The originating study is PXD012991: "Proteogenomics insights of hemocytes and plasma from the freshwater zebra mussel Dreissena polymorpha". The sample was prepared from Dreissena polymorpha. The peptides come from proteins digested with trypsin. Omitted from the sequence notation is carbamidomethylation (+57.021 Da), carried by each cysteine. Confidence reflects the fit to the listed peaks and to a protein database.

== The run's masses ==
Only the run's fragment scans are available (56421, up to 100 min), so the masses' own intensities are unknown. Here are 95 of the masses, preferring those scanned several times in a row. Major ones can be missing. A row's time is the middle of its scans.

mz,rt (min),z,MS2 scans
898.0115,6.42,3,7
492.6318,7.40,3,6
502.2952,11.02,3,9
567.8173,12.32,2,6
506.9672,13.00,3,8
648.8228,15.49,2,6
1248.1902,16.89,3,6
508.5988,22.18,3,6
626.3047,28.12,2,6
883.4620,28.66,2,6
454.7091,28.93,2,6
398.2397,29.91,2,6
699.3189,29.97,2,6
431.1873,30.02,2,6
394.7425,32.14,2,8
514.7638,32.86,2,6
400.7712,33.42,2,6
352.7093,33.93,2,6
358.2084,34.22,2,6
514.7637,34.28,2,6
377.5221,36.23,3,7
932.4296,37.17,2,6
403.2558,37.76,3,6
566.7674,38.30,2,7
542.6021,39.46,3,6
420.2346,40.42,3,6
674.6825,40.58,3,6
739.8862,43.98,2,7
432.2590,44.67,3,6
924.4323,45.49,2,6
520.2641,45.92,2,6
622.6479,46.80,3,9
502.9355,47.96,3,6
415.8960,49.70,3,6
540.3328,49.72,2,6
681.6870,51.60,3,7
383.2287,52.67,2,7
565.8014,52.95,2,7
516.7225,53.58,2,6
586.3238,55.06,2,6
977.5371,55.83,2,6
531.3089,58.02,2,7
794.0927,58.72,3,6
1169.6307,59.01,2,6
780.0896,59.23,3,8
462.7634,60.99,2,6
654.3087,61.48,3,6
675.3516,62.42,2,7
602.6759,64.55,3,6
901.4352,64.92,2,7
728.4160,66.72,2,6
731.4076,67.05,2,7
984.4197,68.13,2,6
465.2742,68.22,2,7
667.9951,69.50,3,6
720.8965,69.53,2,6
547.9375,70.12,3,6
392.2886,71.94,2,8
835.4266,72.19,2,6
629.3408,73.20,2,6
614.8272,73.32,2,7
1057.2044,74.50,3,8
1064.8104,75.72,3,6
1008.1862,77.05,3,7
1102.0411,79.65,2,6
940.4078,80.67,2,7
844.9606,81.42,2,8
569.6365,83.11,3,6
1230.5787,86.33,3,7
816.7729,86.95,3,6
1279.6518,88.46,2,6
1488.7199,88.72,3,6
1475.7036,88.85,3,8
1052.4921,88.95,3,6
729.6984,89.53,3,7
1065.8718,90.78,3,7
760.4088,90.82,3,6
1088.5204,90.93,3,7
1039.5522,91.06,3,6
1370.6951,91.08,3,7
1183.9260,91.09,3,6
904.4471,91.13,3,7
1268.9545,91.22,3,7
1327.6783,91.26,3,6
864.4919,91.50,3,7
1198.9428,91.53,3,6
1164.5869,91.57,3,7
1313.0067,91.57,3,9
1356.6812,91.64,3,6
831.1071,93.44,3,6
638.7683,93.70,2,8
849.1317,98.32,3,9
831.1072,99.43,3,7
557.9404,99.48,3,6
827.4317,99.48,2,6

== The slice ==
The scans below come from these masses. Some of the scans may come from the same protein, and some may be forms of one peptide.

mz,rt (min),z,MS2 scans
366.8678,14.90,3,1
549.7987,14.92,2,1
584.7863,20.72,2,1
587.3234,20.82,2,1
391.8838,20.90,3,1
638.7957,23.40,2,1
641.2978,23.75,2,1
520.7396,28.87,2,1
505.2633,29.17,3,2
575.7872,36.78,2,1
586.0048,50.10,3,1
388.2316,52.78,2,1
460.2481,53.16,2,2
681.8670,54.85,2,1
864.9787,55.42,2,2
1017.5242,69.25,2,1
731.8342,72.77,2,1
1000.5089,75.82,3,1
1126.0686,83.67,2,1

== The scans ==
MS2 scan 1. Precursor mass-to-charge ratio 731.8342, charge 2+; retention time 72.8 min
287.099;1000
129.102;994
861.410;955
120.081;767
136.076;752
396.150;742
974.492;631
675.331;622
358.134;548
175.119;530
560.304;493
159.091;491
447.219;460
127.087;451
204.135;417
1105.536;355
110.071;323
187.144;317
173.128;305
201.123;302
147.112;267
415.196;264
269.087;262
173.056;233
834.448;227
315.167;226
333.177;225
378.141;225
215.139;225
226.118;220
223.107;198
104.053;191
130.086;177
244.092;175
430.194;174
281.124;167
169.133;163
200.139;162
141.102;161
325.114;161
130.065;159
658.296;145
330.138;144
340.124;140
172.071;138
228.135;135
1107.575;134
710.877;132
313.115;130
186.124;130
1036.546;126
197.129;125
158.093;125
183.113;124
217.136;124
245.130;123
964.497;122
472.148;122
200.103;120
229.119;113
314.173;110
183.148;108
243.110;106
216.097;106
Peptide: DGNAMLWDLNEGK
Confidence: confident
From: Small ribosomal subunit protein RACK1 (DPMN_025472, A0A9D4LPD0)
Matched peaks:
imm(M)	104.053
y1-H2O+	129.102
y1-NH3+	130.086
y1+	147.112
imm(W)	159.091
int(GN)	172.071
b2+	173.056
y2-H2O+	186.124
int(LN-CO)	200.139
int(DL-CO)	201.123
y2+	204.135
int(NE-CO)	216.097
int(ML-CO)	217.136
int(LN)	228.135
int(DL)	229.119
int(GNA)	243.110
int(NE)	244.092
int(ML)	245.130
b3-H2O+	269.087
b3+	287.099
y3-H2O+	315.167
a4+	330.138
y3+	333.177
b4-H2O+	340.124
b4+	358.134
int(LWD)	415.196
y4-NH3+	430.194
y4+	447.219
b5-NH3+	472.148
y5+	560.304
y6+	675.331
y7+	861.410
y8+	974.492
y9+	1105.536

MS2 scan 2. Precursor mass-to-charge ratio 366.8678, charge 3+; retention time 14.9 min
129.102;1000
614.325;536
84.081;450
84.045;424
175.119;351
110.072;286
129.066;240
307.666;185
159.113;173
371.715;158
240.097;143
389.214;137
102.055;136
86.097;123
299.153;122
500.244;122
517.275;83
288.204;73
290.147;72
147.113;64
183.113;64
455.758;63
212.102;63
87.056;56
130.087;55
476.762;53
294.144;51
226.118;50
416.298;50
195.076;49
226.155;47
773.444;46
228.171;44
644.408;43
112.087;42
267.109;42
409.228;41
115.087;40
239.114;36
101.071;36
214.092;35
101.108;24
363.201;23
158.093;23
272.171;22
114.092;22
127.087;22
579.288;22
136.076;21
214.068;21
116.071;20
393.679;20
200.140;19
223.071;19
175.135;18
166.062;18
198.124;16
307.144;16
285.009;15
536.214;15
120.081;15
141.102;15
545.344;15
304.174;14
Peptide: EQVKPQVDR
Confidence: confident
From: Adenosylhomocysteinase (DPMN_193102, A0A9D3Y3L3)
Matched peaks:
imm(E-H2O)	84.045
imm(K-NH3)	84.081
imm(Q)	101.071
imm(K)	101.108
a1+	102.055
imm(R-NH3)	112.087
y1-NH3+	158.093
y1+	175.119
b2-H2O+	240.097
y2+	290.147
y5-NH3++	299.153
y5++	307.666
y6-NH3++	363.201
y6++	371.715
y3+	389.214
y8-NH3++	476.762
y4-NH3+	500.244
y4+	517.275
y5+	614.325

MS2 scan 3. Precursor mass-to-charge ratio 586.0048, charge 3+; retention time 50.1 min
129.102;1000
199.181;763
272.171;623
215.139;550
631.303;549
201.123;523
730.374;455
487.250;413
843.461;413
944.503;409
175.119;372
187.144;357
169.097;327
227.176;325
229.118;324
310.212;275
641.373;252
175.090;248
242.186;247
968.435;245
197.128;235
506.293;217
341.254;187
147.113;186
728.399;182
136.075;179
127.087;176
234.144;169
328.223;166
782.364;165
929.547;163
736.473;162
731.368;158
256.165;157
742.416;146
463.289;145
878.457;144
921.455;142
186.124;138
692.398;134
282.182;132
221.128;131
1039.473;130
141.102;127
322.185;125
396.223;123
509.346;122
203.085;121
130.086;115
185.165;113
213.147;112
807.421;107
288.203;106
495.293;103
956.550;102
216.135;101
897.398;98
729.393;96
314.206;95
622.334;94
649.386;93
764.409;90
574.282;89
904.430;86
Peptide: LKVPAINVNDSVTK[Carbamyl]SK
Confidence: tentative
From: Adenosylhomocysteinase (DPMN_193102, A0A9D3Y3L3), if the peptide is right
Matched peaks:
y1-H2O+	129.102
y1-NH3+	130.086
y1+	147.113
y2-H2O+	216.135
y2+	234.144
b2+	242.186
b3+	341.254
y4+	506.293
b5+	509.346
y6+	692.398
b7+	736.473
y7+	807.421
y8-NH3+	904.430
y8+	921.455

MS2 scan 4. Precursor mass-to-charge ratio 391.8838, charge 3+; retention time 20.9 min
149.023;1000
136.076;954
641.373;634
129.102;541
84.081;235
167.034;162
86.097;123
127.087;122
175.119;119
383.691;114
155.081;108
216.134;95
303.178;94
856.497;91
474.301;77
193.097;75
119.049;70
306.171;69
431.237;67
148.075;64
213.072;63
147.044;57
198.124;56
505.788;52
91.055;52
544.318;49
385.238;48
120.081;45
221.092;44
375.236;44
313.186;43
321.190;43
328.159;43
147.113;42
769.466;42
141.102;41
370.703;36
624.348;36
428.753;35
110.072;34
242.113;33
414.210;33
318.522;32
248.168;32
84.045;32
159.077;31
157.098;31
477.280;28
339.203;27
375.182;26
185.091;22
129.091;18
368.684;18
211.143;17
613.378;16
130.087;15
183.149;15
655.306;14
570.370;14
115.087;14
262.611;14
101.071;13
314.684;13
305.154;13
Peptide: YGPSKPLQGAR
Confidence: confident
From: Adenosylhomocysteinase (DPMN_193102, A0A9D3Y3L3)
Matched peaks:
imm(Q-NH3)	84.045
imm(K-NH3)	84.081
imm(L/I)	86.097
imm(Q)	101.071
int(GP-CO)	127.087
imm(Y)	136.076
int(GP)	155.081
int(PS-CO)	157.098
y1+	175.119
int(PL-CO)	183.149
int(PS)	185.091
a2+	193.097
int(SK-H2O)	198.124
int(PL)	211.143
int(SK)	216.134
b2+	221.092
int(GPS)	242.113
y3+	303.178
int(PSK)	313.186
y9+++	318.522
y6++	321.190
int(PLQ)	339.203
y7++	385.238
y4-NH3+	414.210
y8++	428.753
y4+	431.237
y9++	477.280
y10++	505.788
y5+	544.318
y6-NH3+	624.348
y6+	641.373
y7+	769.466
y8+	856.497

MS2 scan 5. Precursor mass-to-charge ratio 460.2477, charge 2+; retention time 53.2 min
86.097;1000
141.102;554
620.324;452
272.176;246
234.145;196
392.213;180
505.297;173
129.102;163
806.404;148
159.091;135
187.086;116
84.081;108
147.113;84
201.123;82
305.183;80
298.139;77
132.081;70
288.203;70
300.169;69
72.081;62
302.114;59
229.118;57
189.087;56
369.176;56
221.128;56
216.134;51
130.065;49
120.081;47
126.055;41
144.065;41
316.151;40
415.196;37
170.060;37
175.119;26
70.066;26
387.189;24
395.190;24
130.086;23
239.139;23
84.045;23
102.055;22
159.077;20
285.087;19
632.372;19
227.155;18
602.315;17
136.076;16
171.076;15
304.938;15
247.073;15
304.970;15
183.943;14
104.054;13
Peptide: LWDLSASK
Confidence: confident
From: Small ribosomal subunit protein RACK1 (DPMN_025472, A0A9D4LPD0)
Matched peaks:
imm(K-NH3)	84.081
imm(L/I)	86.097
y1-H2O+	129.102
y1-NH3+	130.086
y1+	147.113
int(SA)	159.077
imm(W)	159.091
int(LS)	201.123
y2-H2O+	216.134
int(DL)	229.118
y2+	234.145
a2+	272.176
int(DLS-H2O)	298.139
b2+	300.169
int(WD)	302.114
y3+	305.183
int(DLS)	316.151
int(DLSA)	387.189
y4+	392.213
y7-NH3++	395.190
b3+	415.196
y5+	505.297
y6-H2O+	602.315
y6+	620.324
y7+	806.404

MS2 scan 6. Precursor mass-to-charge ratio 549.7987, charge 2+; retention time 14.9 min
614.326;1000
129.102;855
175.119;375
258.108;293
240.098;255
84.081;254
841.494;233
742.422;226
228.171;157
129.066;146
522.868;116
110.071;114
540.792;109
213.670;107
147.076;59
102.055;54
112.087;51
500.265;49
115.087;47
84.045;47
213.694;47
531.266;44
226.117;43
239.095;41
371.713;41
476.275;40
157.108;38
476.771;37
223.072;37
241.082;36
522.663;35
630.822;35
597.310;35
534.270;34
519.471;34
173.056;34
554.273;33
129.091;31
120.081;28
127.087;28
Same neutral mass as scan 2, in a different charge state and at about the same time. Shared peaks include scan 2's y1+, y5+ and y6++.
Peptide: EQVKPQVDR
Confidence: fairly confident
From: Adenosylhomocysteinase (DPMN_193102, A0A9D3Y3L3)
Matched peaks:
imm(E-H2O)	84.045
imm(K-NH3)	84.081
a1+	102.055
imm(R-NH3)	112.087
y1-H2O+	157.108
y1+	175.119
int(PQ)	226.117
int(VK)	228.171
b2-H2O+	240.098
b2-NH3+	241.082
b2+	258.108
y6++	371.713
y8-H2O++	476.275
y8-NH3++	476.771
precursor-H2O++	540.792
y5+	614.326
y6+	742.422
y7+	841.494

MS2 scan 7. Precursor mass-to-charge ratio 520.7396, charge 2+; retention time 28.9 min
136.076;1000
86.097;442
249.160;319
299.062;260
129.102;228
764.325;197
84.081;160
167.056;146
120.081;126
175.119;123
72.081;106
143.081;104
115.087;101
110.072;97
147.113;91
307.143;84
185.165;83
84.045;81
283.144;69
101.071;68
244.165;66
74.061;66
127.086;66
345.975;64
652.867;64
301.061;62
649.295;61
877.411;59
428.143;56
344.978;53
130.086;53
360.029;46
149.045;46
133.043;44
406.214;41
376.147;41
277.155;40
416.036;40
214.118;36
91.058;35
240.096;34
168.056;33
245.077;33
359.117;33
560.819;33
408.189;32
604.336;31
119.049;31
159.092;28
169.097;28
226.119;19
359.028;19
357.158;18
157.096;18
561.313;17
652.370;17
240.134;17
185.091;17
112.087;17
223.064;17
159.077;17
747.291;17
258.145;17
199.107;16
Peptide: YLDENCVK
Confidence: confident
From: Adenosylhomocysteinase (DPMN_193102, A0A9D3Y3L3)
Matched peaks:
imm(V)	72.081
imm(E-H2O)	84.045
imm(K-NH3)	84.081
imm(L/I)	86.097
y1-H2O+	129.102
y1-NH3+	130.086
imm(C(cam))	133.043
imm(Y)	136.076
y1+	147.113
int(DE)	245.077
a2+	249.160
b2+	277.155
int(DEN)	359.117
y3+	406.214
y5+	649.295
y6-NH3+	747.291
y6+	764.325
y7+	877.411

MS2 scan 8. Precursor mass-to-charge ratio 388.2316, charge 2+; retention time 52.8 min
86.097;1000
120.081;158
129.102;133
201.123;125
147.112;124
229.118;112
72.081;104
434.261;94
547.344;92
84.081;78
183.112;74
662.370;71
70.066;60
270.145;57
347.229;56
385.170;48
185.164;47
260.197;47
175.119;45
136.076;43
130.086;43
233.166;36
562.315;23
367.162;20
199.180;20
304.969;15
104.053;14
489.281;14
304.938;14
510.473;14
Peptide: LDLSSLK
Confidence: fairly confident
From: Uncharacterized protein (DPMN_097596, A0A9D4LBE4)
Matched peaks:
imm(K-NH3)	84.081
imm(L/I)	86.097
y1-H2O+	129.102
y1-NH3+	130.086
y1+	147.112
a2+	201.123
b2+	229.118
y2+	260.197
y3+	347.229
y4+	434.261
y5+	547.344
y6+	662.370

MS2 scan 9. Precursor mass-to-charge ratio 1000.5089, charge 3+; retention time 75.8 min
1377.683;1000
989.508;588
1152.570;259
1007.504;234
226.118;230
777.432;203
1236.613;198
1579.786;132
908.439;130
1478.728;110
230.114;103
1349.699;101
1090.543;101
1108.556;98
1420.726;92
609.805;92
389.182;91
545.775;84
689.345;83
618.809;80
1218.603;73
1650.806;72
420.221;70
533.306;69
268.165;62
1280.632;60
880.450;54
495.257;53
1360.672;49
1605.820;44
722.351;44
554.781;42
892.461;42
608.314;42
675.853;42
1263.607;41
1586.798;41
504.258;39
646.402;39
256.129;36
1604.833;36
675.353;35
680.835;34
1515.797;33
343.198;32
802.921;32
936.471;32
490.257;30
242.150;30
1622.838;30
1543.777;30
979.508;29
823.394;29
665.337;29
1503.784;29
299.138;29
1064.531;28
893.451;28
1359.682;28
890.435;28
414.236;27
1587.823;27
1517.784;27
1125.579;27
Peptide: ATLQGHGGWVTQIATTPQYPDMILSASR
Confidence: confident
From: Small ribosomal subunit protein RACK1 (DPMN_025472, A0A9D4LPD0)
Matched peaks:
int(PQ)	226.118
int(TQ)	230.114
int(LQ)	242.150
b3-H2O+	268.165
int(TLQ)	343.198
int(PQY)	389.182
b4+	414.236
y4+	420.221
y9++	495.257
b10++	504.258
y5+	533.306
b11-H2O++	545.775
b11++	554.781
b6+	608.314
b12-H2O++	609.805
b12++	618.809
b7+	665.337
b13++	675.353
b13++ iso1	675.853
y12-NH3++	680.835
y12++	689.345
b8+	722.351
y7+	777.432
b16-H2O++	802.921
b9-H2O+	890.435
y8+	892.461
b9+	908.439
a10+	979.508
y9+	989.508
b10+	1007.504
b11-H2O+	1090.543
b11+	1108.556
y10+	1152.570
b12-H2O+	1218.603
b12+	1236.613
y11-NH3+	1263.607
y11+	1280.632
b13+	1349.699
y12-H2O+	1359.682
y12-NH3+	1360.672
y12+	1377.683
b14+	1420.726
y13+	1478.728
b15-H2O+	1503.784
y14+	1579.786
b16-H2O+	1604.833
b16-NH3+	1605.820
b16+	1622.838
y15+	1650.806

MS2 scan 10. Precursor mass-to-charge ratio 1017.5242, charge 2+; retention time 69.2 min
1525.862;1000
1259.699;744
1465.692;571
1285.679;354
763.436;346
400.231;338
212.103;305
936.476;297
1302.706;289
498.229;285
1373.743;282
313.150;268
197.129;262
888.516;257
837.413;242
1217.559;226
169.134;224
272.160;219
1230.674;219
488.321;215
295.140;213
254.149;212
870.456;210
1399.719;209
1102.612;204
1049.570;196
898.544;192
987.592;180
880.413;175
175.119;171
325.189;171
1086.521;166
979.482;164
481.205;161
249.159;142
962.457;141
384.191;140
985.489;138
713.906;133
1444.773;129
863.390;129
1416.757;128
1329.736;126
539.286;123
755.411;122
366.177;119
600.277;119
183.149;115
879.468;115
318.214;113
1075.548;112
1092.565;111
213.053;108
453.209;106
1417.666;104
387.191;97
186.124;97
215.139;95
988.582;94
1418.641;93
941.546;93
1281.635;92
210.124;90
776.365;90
Peptide: FSPNTANPIIVSSSWDK[Carbamyl]K
Confidence: doubtful
Also possible: FSPNTANPIIVSSSWDKK[Carbamyl] [doubtful]
Positional isomers that this scan does not fully resolve.
From: Small ribosomal subunit protein RACK1 (DPMN_025472, A0A9D4LPD0), if the peptide is right
Matched peaks (top candidate):
y2+	318.214
b6-H2O+	600.277
y6-NH3+	776.365
y7-NH3+	863.390
y7+	880.413
y8-NH3+	962.457
y8+	979.482
y9-NH3+	1075.548
y9+	1092.565
y11-NH3+	1285.679
y11+	1302.706
y12-NH3+	1399.719
y12+	1416.757

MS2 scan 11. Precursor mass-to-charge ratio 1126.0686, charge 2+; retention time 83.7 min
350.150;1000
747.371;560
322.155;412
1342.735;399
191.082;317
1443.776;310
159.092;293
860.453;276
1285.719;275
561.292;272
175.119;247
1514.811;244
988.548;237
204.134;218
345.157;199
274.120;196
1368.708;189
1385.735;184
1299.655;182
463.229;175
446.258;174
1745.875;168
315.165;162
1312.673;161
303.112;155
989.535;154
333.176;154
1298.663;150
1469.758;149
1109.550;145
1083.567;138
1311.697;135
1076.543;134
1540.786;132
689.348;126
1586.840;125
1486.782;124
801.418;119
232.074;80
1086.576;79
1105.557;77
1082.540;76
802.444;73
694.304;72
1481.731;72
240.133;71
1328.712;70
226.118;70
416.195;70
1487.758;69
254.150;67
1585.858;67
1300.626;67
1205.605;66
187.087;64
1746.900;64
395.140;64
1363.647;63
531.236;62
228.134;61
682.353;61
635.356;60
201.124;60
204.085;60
Peptide: none found

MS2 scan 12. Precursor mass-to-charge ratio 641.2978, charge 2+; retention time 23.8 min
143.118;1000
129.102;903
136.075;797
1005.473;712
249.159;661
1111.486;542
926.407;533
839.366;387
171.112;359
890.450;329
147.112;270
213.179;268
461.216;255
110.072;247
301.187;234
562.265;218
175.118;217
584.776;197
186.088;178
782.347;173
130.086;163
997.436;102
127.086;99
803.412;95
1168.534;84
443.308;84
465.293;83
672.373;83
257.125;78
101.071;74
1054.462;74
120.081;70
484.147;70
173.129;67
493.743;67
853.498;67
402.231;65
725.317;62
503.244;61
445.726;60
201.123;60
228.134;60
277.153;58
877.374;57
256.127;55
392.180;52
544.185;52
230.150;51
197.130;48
Peptide: AVGGASGGYTCGPK
Confidence: confident
From: 2-amino-3-ketobutyrate coenzyme A ligase, mitochondrial (DPMN_006539, A0A9D4MWQ9)
Matched peaks:
y1-H2O+	129.102
y1-NH3+	130.086
imm(Y)	136.075
a2+	143.118
y1+	147.112
b2+	171.112
int(GGA)	186.088
b3+	228.134
y3+	301.187
y4+	461.216
y5+	562.265
y7+	782.347
y8+	839.366
y9+	926.407
y10+	997.436
y11+	1054.462
y12+	1111.486

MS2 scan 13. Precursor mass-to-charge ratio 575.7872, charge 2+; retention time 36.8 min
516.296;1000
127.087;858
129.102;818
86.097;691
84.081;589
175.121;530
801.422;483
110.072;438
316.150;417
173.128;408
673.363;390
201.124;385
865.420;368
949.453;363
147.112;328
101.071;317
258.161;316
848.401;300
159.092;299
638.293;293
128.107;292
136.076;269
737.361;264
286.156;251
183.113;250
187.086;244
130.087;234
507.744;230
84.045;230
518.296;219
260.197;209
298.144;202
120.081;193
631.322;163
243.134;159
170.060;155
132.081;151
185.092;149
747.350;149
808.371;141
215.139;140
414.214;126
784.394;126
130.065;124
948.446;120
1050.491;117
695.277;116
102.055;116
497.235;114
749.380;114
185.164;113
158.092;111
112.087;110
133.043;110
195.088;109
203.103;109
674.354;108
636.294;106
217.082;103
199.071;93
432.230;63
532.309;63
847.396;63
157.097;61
Peptide: VWQVSM[Oxidation]AASR
Confidence: confident
From: Small ribosomal subunit protein RACK1 (DPMN_025472, A0A9D4LPD0)
Matched peaks:
imm(Q-NH3)	84.045
imm(Q)	101.071
imm(R-NH3)	112.087
y1-NH3+	158.092
imm(W)	159.092
y1+	175.121
a2+	258.161
b2+	286.156
b3+	414.214
y6+	638.293
y7-CH4SO+	673.363
y7+	737.361
b6+	747.350
y8-CH4SO+	801.422
y8-NH3+	848.401
y8+	865.420

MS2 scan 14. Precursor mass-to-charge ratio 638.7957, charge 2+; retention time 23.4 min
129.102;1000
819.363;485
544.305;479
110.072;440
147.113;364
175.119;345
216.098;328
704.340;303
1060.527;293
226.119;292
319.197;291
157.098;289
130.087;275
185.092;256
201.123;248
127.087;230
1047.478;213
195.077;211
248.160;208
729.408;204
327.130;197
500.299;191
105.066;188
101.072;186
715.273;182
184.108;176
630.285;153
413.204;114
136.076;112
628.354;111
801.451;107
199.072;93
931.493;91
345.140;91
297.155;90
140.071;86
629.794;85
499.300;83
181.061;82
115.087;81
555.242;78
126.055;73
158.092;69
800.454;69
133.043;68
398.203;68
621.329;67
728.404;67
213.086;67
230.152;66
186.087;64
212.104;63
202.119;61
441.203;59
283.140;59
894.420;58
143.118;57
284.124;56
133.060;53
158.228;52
Peptide: QTDIDCPQATK
Confidence: confident
From: Uncharacterized protein (DPMN_017533, A0A9D4S6G5)
Matched peaks:
a1+	101.072
y1-H2O+	129.102
y1-NH3+	130.087
imm(C(cam))	133.043
y1+	147.113
a2+	202.119
b2-H2O+	212.104
b2-NH3+	213.086
y2-H2O+	230.152
y2+	248.160
int(PQA)	297.155
y3+	319.197
b3-H2O+	327.130
b3+	345.140
int(PQAT)	398.203
b4-NH3+	441.203
y5+	544.305
b5-H2O+	555.242
precursor-H2O++	629.794
precursor-NH3++	630.285
y6+	704.340
b6-H2O+	715.273
y7+	819.363
y9+	1047.478

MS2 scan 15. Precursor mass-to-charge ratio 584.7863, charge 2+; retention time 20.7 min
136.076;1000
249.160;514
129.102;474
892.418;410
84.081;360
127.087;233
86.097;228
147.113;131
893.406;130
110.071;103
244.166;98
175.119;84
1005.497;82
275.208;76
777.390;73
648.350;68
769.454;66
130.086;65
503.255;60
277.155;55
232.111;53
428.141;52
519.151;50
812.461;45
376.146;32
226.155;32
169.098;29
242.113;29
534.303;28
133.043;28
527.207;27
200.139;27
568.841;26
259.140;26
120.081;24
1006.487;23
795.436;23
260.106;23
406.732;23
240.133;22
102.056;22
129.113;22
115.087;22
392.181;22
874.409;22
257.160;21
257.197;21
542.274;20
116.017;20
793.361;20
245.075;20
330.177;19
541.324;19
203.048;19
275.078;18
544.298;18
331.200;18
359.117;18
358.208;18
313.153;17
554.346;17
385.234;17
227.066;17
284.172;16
Compared with scan 7, the neutral mass is about 128.09 Da heavier. Shared peaks include that scan's b2+ and y1+. Moved by the same mass: that scan's y3+ to 534.303 (y4+ here), y5+ to 777.390 (y6+ here), y6+ to 892.418 (y7+ here), y7+ to 1005.497 (y8+ here).
Peptide: YLDENCVKK
Confidence: confident
From: Adenosylhomocysteinase (DPMN_193102, A0A9D3Y3L3)
Matched peaks:
imm(K-NH3)	84.081
imm(L/I)	86.097
imm(E)	102.056
y1-H2O+	129.102
y1-NH3+	130.086
imm(C(cam))	133.043
imm(Y)	136.076
y1+	147.113
int(DE-H2O)	227.066
int(CV-CO)	232.111
int(DE)	245.075
a2+	249.160
y2-H2O+	257.197
int(CV)	260.106
int(NC)	275.078
y2+	275.208
b2+	277.155
int(DEN)	359.117
b3+	392.181
y8++	503.255
int(DENC)	519.151
y4+	534.303
y5+	648.350
y6+	777.390
y7-H2O+	874.409
y7+	892.418
y8+	1005.497

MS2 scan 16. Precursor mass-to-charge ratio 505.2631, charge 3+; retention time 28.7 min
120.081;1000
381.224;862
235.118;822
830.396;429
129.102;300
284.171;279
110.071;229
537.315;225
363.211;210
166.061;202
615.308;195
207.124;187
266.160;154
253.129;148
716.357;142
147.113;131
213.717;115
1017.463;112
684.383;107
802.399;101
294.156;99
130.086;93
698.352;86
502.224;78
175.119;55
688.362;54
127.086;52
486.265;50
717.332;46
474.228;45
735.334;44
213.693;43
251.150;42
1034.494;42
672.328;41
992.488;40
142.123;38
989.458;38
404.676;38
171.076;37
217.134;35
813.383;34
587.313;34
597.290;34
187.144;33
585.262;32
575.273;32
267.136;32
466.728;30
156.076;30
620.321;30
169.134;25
Peptide: LTRDETNFGVPHK
Confidence: confident
From: Small ribosomal subunit protein RACK1 (DPMN_025472, A0A9D4LPD0)
Matched peaks:
imm(H)	110.071
imm(F)	120.081
y1-H2O+	129.102
y1-NH3+	130.086
y1+	147.113
a2+	187.144
int(PH-CO)	207.124
int(PH)	235.118
y2-H2O+	266.160
y2+	284.171
y3-H2O+	363.211
y3+	381.224
b4+	486.265
int(TRDE)	502.224
y5+	537.315
a5+	587.313
b5+	615.308
y6+	684.383
a6+	688.362
b6-H2O+	698.352
b6+	716.357
a7+	802.399
b7+	830.396
b9-NH3+	1017.463
b9+	1034.494

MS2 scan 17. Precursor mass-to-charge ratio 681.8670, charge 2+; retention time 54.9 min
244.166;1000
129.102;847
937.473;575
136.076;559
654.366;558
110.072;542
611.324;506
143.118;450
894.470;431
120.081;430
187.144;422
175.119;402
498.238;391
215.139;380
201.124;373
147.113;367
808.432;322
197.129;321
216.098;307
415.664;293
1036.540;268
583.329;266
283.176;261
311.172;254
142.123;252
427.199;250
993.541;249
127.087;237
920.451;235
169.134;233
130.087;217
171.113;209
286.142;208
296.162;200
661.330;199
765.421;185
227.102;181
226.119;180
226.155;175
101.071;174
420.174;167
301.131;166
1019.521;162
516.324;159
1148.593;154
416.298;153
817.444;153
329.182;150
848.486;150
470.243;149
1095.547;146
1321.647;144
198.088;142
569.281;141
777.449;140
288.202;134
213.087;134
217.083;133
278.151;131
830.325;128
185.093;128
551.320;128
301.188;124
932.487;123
Peptide: LTDGQASYLGIPK
Confidence: fairly confident
From: Adenosylhomocysteinase (DPMN_193102, A0A9D3Y3L3)
Matched peaks:
imm(Q)	101.071
y1-H2O+	129.102
y1-NH3+	130.087
imm(Y)	136.076
y1+	147.113
a2+	187.144
b2-H2O+	197.129
b2+	215.139
y2-H2O+	226.155
y2+	244.166
y7+	777.449
y8+	848.486
y11+	1148.593

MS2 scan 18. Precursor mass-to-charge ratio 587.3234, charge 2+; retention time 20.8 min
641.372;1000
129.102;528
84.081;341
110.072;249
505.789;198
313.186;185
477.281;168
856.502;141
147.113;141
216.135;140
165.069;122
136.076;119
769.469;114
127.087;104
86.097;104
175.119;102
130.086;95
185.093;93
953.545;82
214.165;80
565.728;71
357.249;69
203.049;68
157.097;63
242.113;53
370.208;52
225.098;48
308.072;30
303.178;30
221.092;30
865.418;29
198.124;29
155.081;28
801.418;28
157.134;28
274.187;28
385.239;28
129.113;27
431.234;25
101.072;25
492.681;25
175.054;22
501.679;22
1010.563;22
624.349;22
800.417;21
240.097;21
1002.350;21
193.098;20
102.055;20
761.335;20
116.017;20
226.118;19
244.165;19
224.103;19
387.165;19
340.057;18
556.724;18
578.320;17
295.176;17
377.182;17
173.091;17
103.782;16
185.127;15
The same neutral mass as scan 4, in a different charge state and at about the same time. Shared peaks include scan 4's y3+, y4+, y6+, y7+, y7++, y8+, y9++ and y10++.
Peptide: YGPSKPLQGAR
Confidence: confident
From: Adenosylhomocysteinase (DPMN_193102, A0A9D3Y3L3)
Matched peaks:
imm(K-NH3)	84.081
imm(L/I)	86.097
imm(Q)	101.072
int(GP-CO)	127.087
imm(R)	129.113
imm(Y)	136.076
int(GP)	155.081
int(PS-CO)	157.097
y1+	175.119
int(PS)	185.093
a2+	193.098
int(SK-H2O)	198.124
int(SK)	216.135
b2+	221.092
int(GPS-H2O)	224.103
int(GPS)	242.113
int(PSK-H2O)	295.176
y3+	303.178
int(PSK)	313.186
int(GPSK)	370.208
y7++	385.239
b4-H2O+	387.165
y4+	431.234
y9++	477.281
y10++	505.789
precursor-H2O++	578.320
y6-NH3+	624.349
y6+	641.372
y7+	769.469
y8+	856.502
y9+	953.545
y10+	1010.563

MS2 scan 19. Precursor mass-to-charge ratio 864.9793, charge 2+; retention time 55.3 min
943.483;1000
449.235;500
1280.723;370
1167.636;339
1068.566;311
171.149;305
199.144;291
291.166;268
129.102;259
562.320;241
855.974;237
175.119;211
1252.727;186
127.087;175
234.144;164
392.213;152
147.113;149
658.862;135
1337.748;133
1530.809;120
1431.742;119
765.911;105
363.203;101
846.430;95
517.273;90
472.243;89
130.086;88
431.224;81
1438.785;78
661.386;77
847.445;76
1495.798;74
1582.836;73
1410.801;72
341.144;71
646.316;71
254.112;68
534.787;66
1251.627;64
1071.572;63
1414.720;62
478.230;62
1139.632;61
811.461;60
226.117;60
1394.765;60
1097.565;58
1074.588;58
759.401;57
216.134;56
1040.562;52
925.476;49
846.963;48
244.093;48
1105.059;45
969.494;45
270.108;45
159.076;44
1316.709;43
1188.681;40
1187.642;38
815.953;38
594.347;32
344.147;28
Peptide: VVVDELRQEVIGTGSK
Confidence: confident
From: Small ribosomal subunit protein RACK1 (DPMN_025472, A0A9D4LPD0)
Matched peaks:
y1-H2O+	129.102
y1-NH3+	130.086
y1+	147.113
int(GT)	159.076
a2+	171.149
b2+	199.144
y2-H2O+	216.134
y2+	234.144
y3+	291.166
int(VDE)	344.147
y4+	392.213
y5-H2O+	431.224
y5+	449.235
b9++	534.787
y6+	562.320
y12++	658.862
y7+	661.386
y14++	765.911
b7+	811.461
precursor-H2O++	855.974
b9+	1068.566
y10+	1074.588
b10+	1167.636
a11+	1252.727
b11+	1280.723
y12+	1316.709
b12+	1337.748
a13+	1410.801
y13-NH3+	1414.720
y13+	1431.742
b13+	1438.785
b14+	1495.798
y14+	1530.809
b15+	1582.836

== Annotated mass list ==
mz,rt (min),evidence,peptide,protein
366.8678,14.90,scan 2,EQVKPQVDR,Adenosylhomocysteinase (A0A9D3Y3L3)
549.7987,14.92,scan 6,EQVKPQVDR,Adenosylhomocysteinase (A0A9D3Y3L3)
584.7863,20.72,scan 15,YLDENCVKK,Adenosylhomocysteinase (A0A9D3Y3L3)
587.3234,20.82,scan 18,YGPSKPLQGAR,Adenosylhomocysteinase (A0A9D3Y3L3)
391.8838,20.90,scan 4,YGPSKPLQGAR,Adenosylhomocysteinase (A0A9D3Y3L3)
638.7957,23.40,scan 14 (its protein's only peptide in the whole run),QTDIDCPQATK,Uncharacterized protein (A0A9D4S6G5) (rests on one peptide)
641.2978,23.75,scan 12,AVGGASGGYTCGPK,"2-amino-3-ketobutyrate coenzyme A ligase, mitochondrial (A0A9D4MWQ9)"
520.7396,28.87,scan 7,YLDENCVK,Adenosylhomocysteinase (A0A9D3Y3L3)
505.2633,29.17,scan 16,LTRDETNFGVPHK,Small ribosomal subunit protein RACK1 (A0A9D4LPD0)
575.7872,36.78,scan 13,VWQVSM[Oxidation]AASR,Small ribosomal subunit protein RACK1 (A0A9D4LPD0)
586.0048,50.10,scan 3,LKVPAINVNDSVTK[Carbamyl]SK (only a guess),"Adenosylhomocysteinase (A0A9D3Y3L3), if the peptide is right"
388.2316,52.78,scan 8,LDLSSLK,Uncharacterized protein (A0A9D4LBE4)
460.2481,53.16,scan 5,LWDLSASK,Small ribosomal subunit protein RACK1 (A0A9D4LPD0)
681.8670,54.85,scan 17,LTDGQASYLGIPK,Adenosylhomocysteinase (A0A9D3Y3L3)
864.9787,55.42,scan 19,VVVDELRQEVIGTGSK,Small ribosomal subunit protein RACK1 (A0A9D4LPD0)
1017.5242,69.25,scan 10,FSPNTANPIIVSSSWDK[Carbamyl]K (only a guess),"Small ribosomal subunit protein RACK1 (A0A9D4LPD0), if the peptide is right"
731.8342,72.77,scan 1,DGNAMLWDLNEGK,Small ribosomal subunit protein RACK1 (A0A9D4LPD0)
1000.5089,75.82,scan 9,ATLQGHGGWVTQIATTPQYPDMILSASR,Small ribosomal subunit protein RACK1 (A0A9D4LPD0)
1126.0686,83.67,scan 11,no label,-

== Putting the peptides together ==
- Scans 1, 5, 9, 13, 16 and 19: 6 peptides of Small ribosomal subunit protein RACK1 (DPMN_025472, A0A9D4LPD0). These scans cover residues 5-32, 41-53, 85-92, 209-221, 261-276 and 305-314 of its 314 residues. Scan 10 may belong here too.
- Scans 2, 4, 6, 7, 15, 17 and 18: 5 peptides of Adenosylhomocysteinase (DPMN_193102, A0A9D3Y3L3). These scans cover residues 39-49, 311-328 and 410-422 of its 433 residues. Scan 3 may belong here too.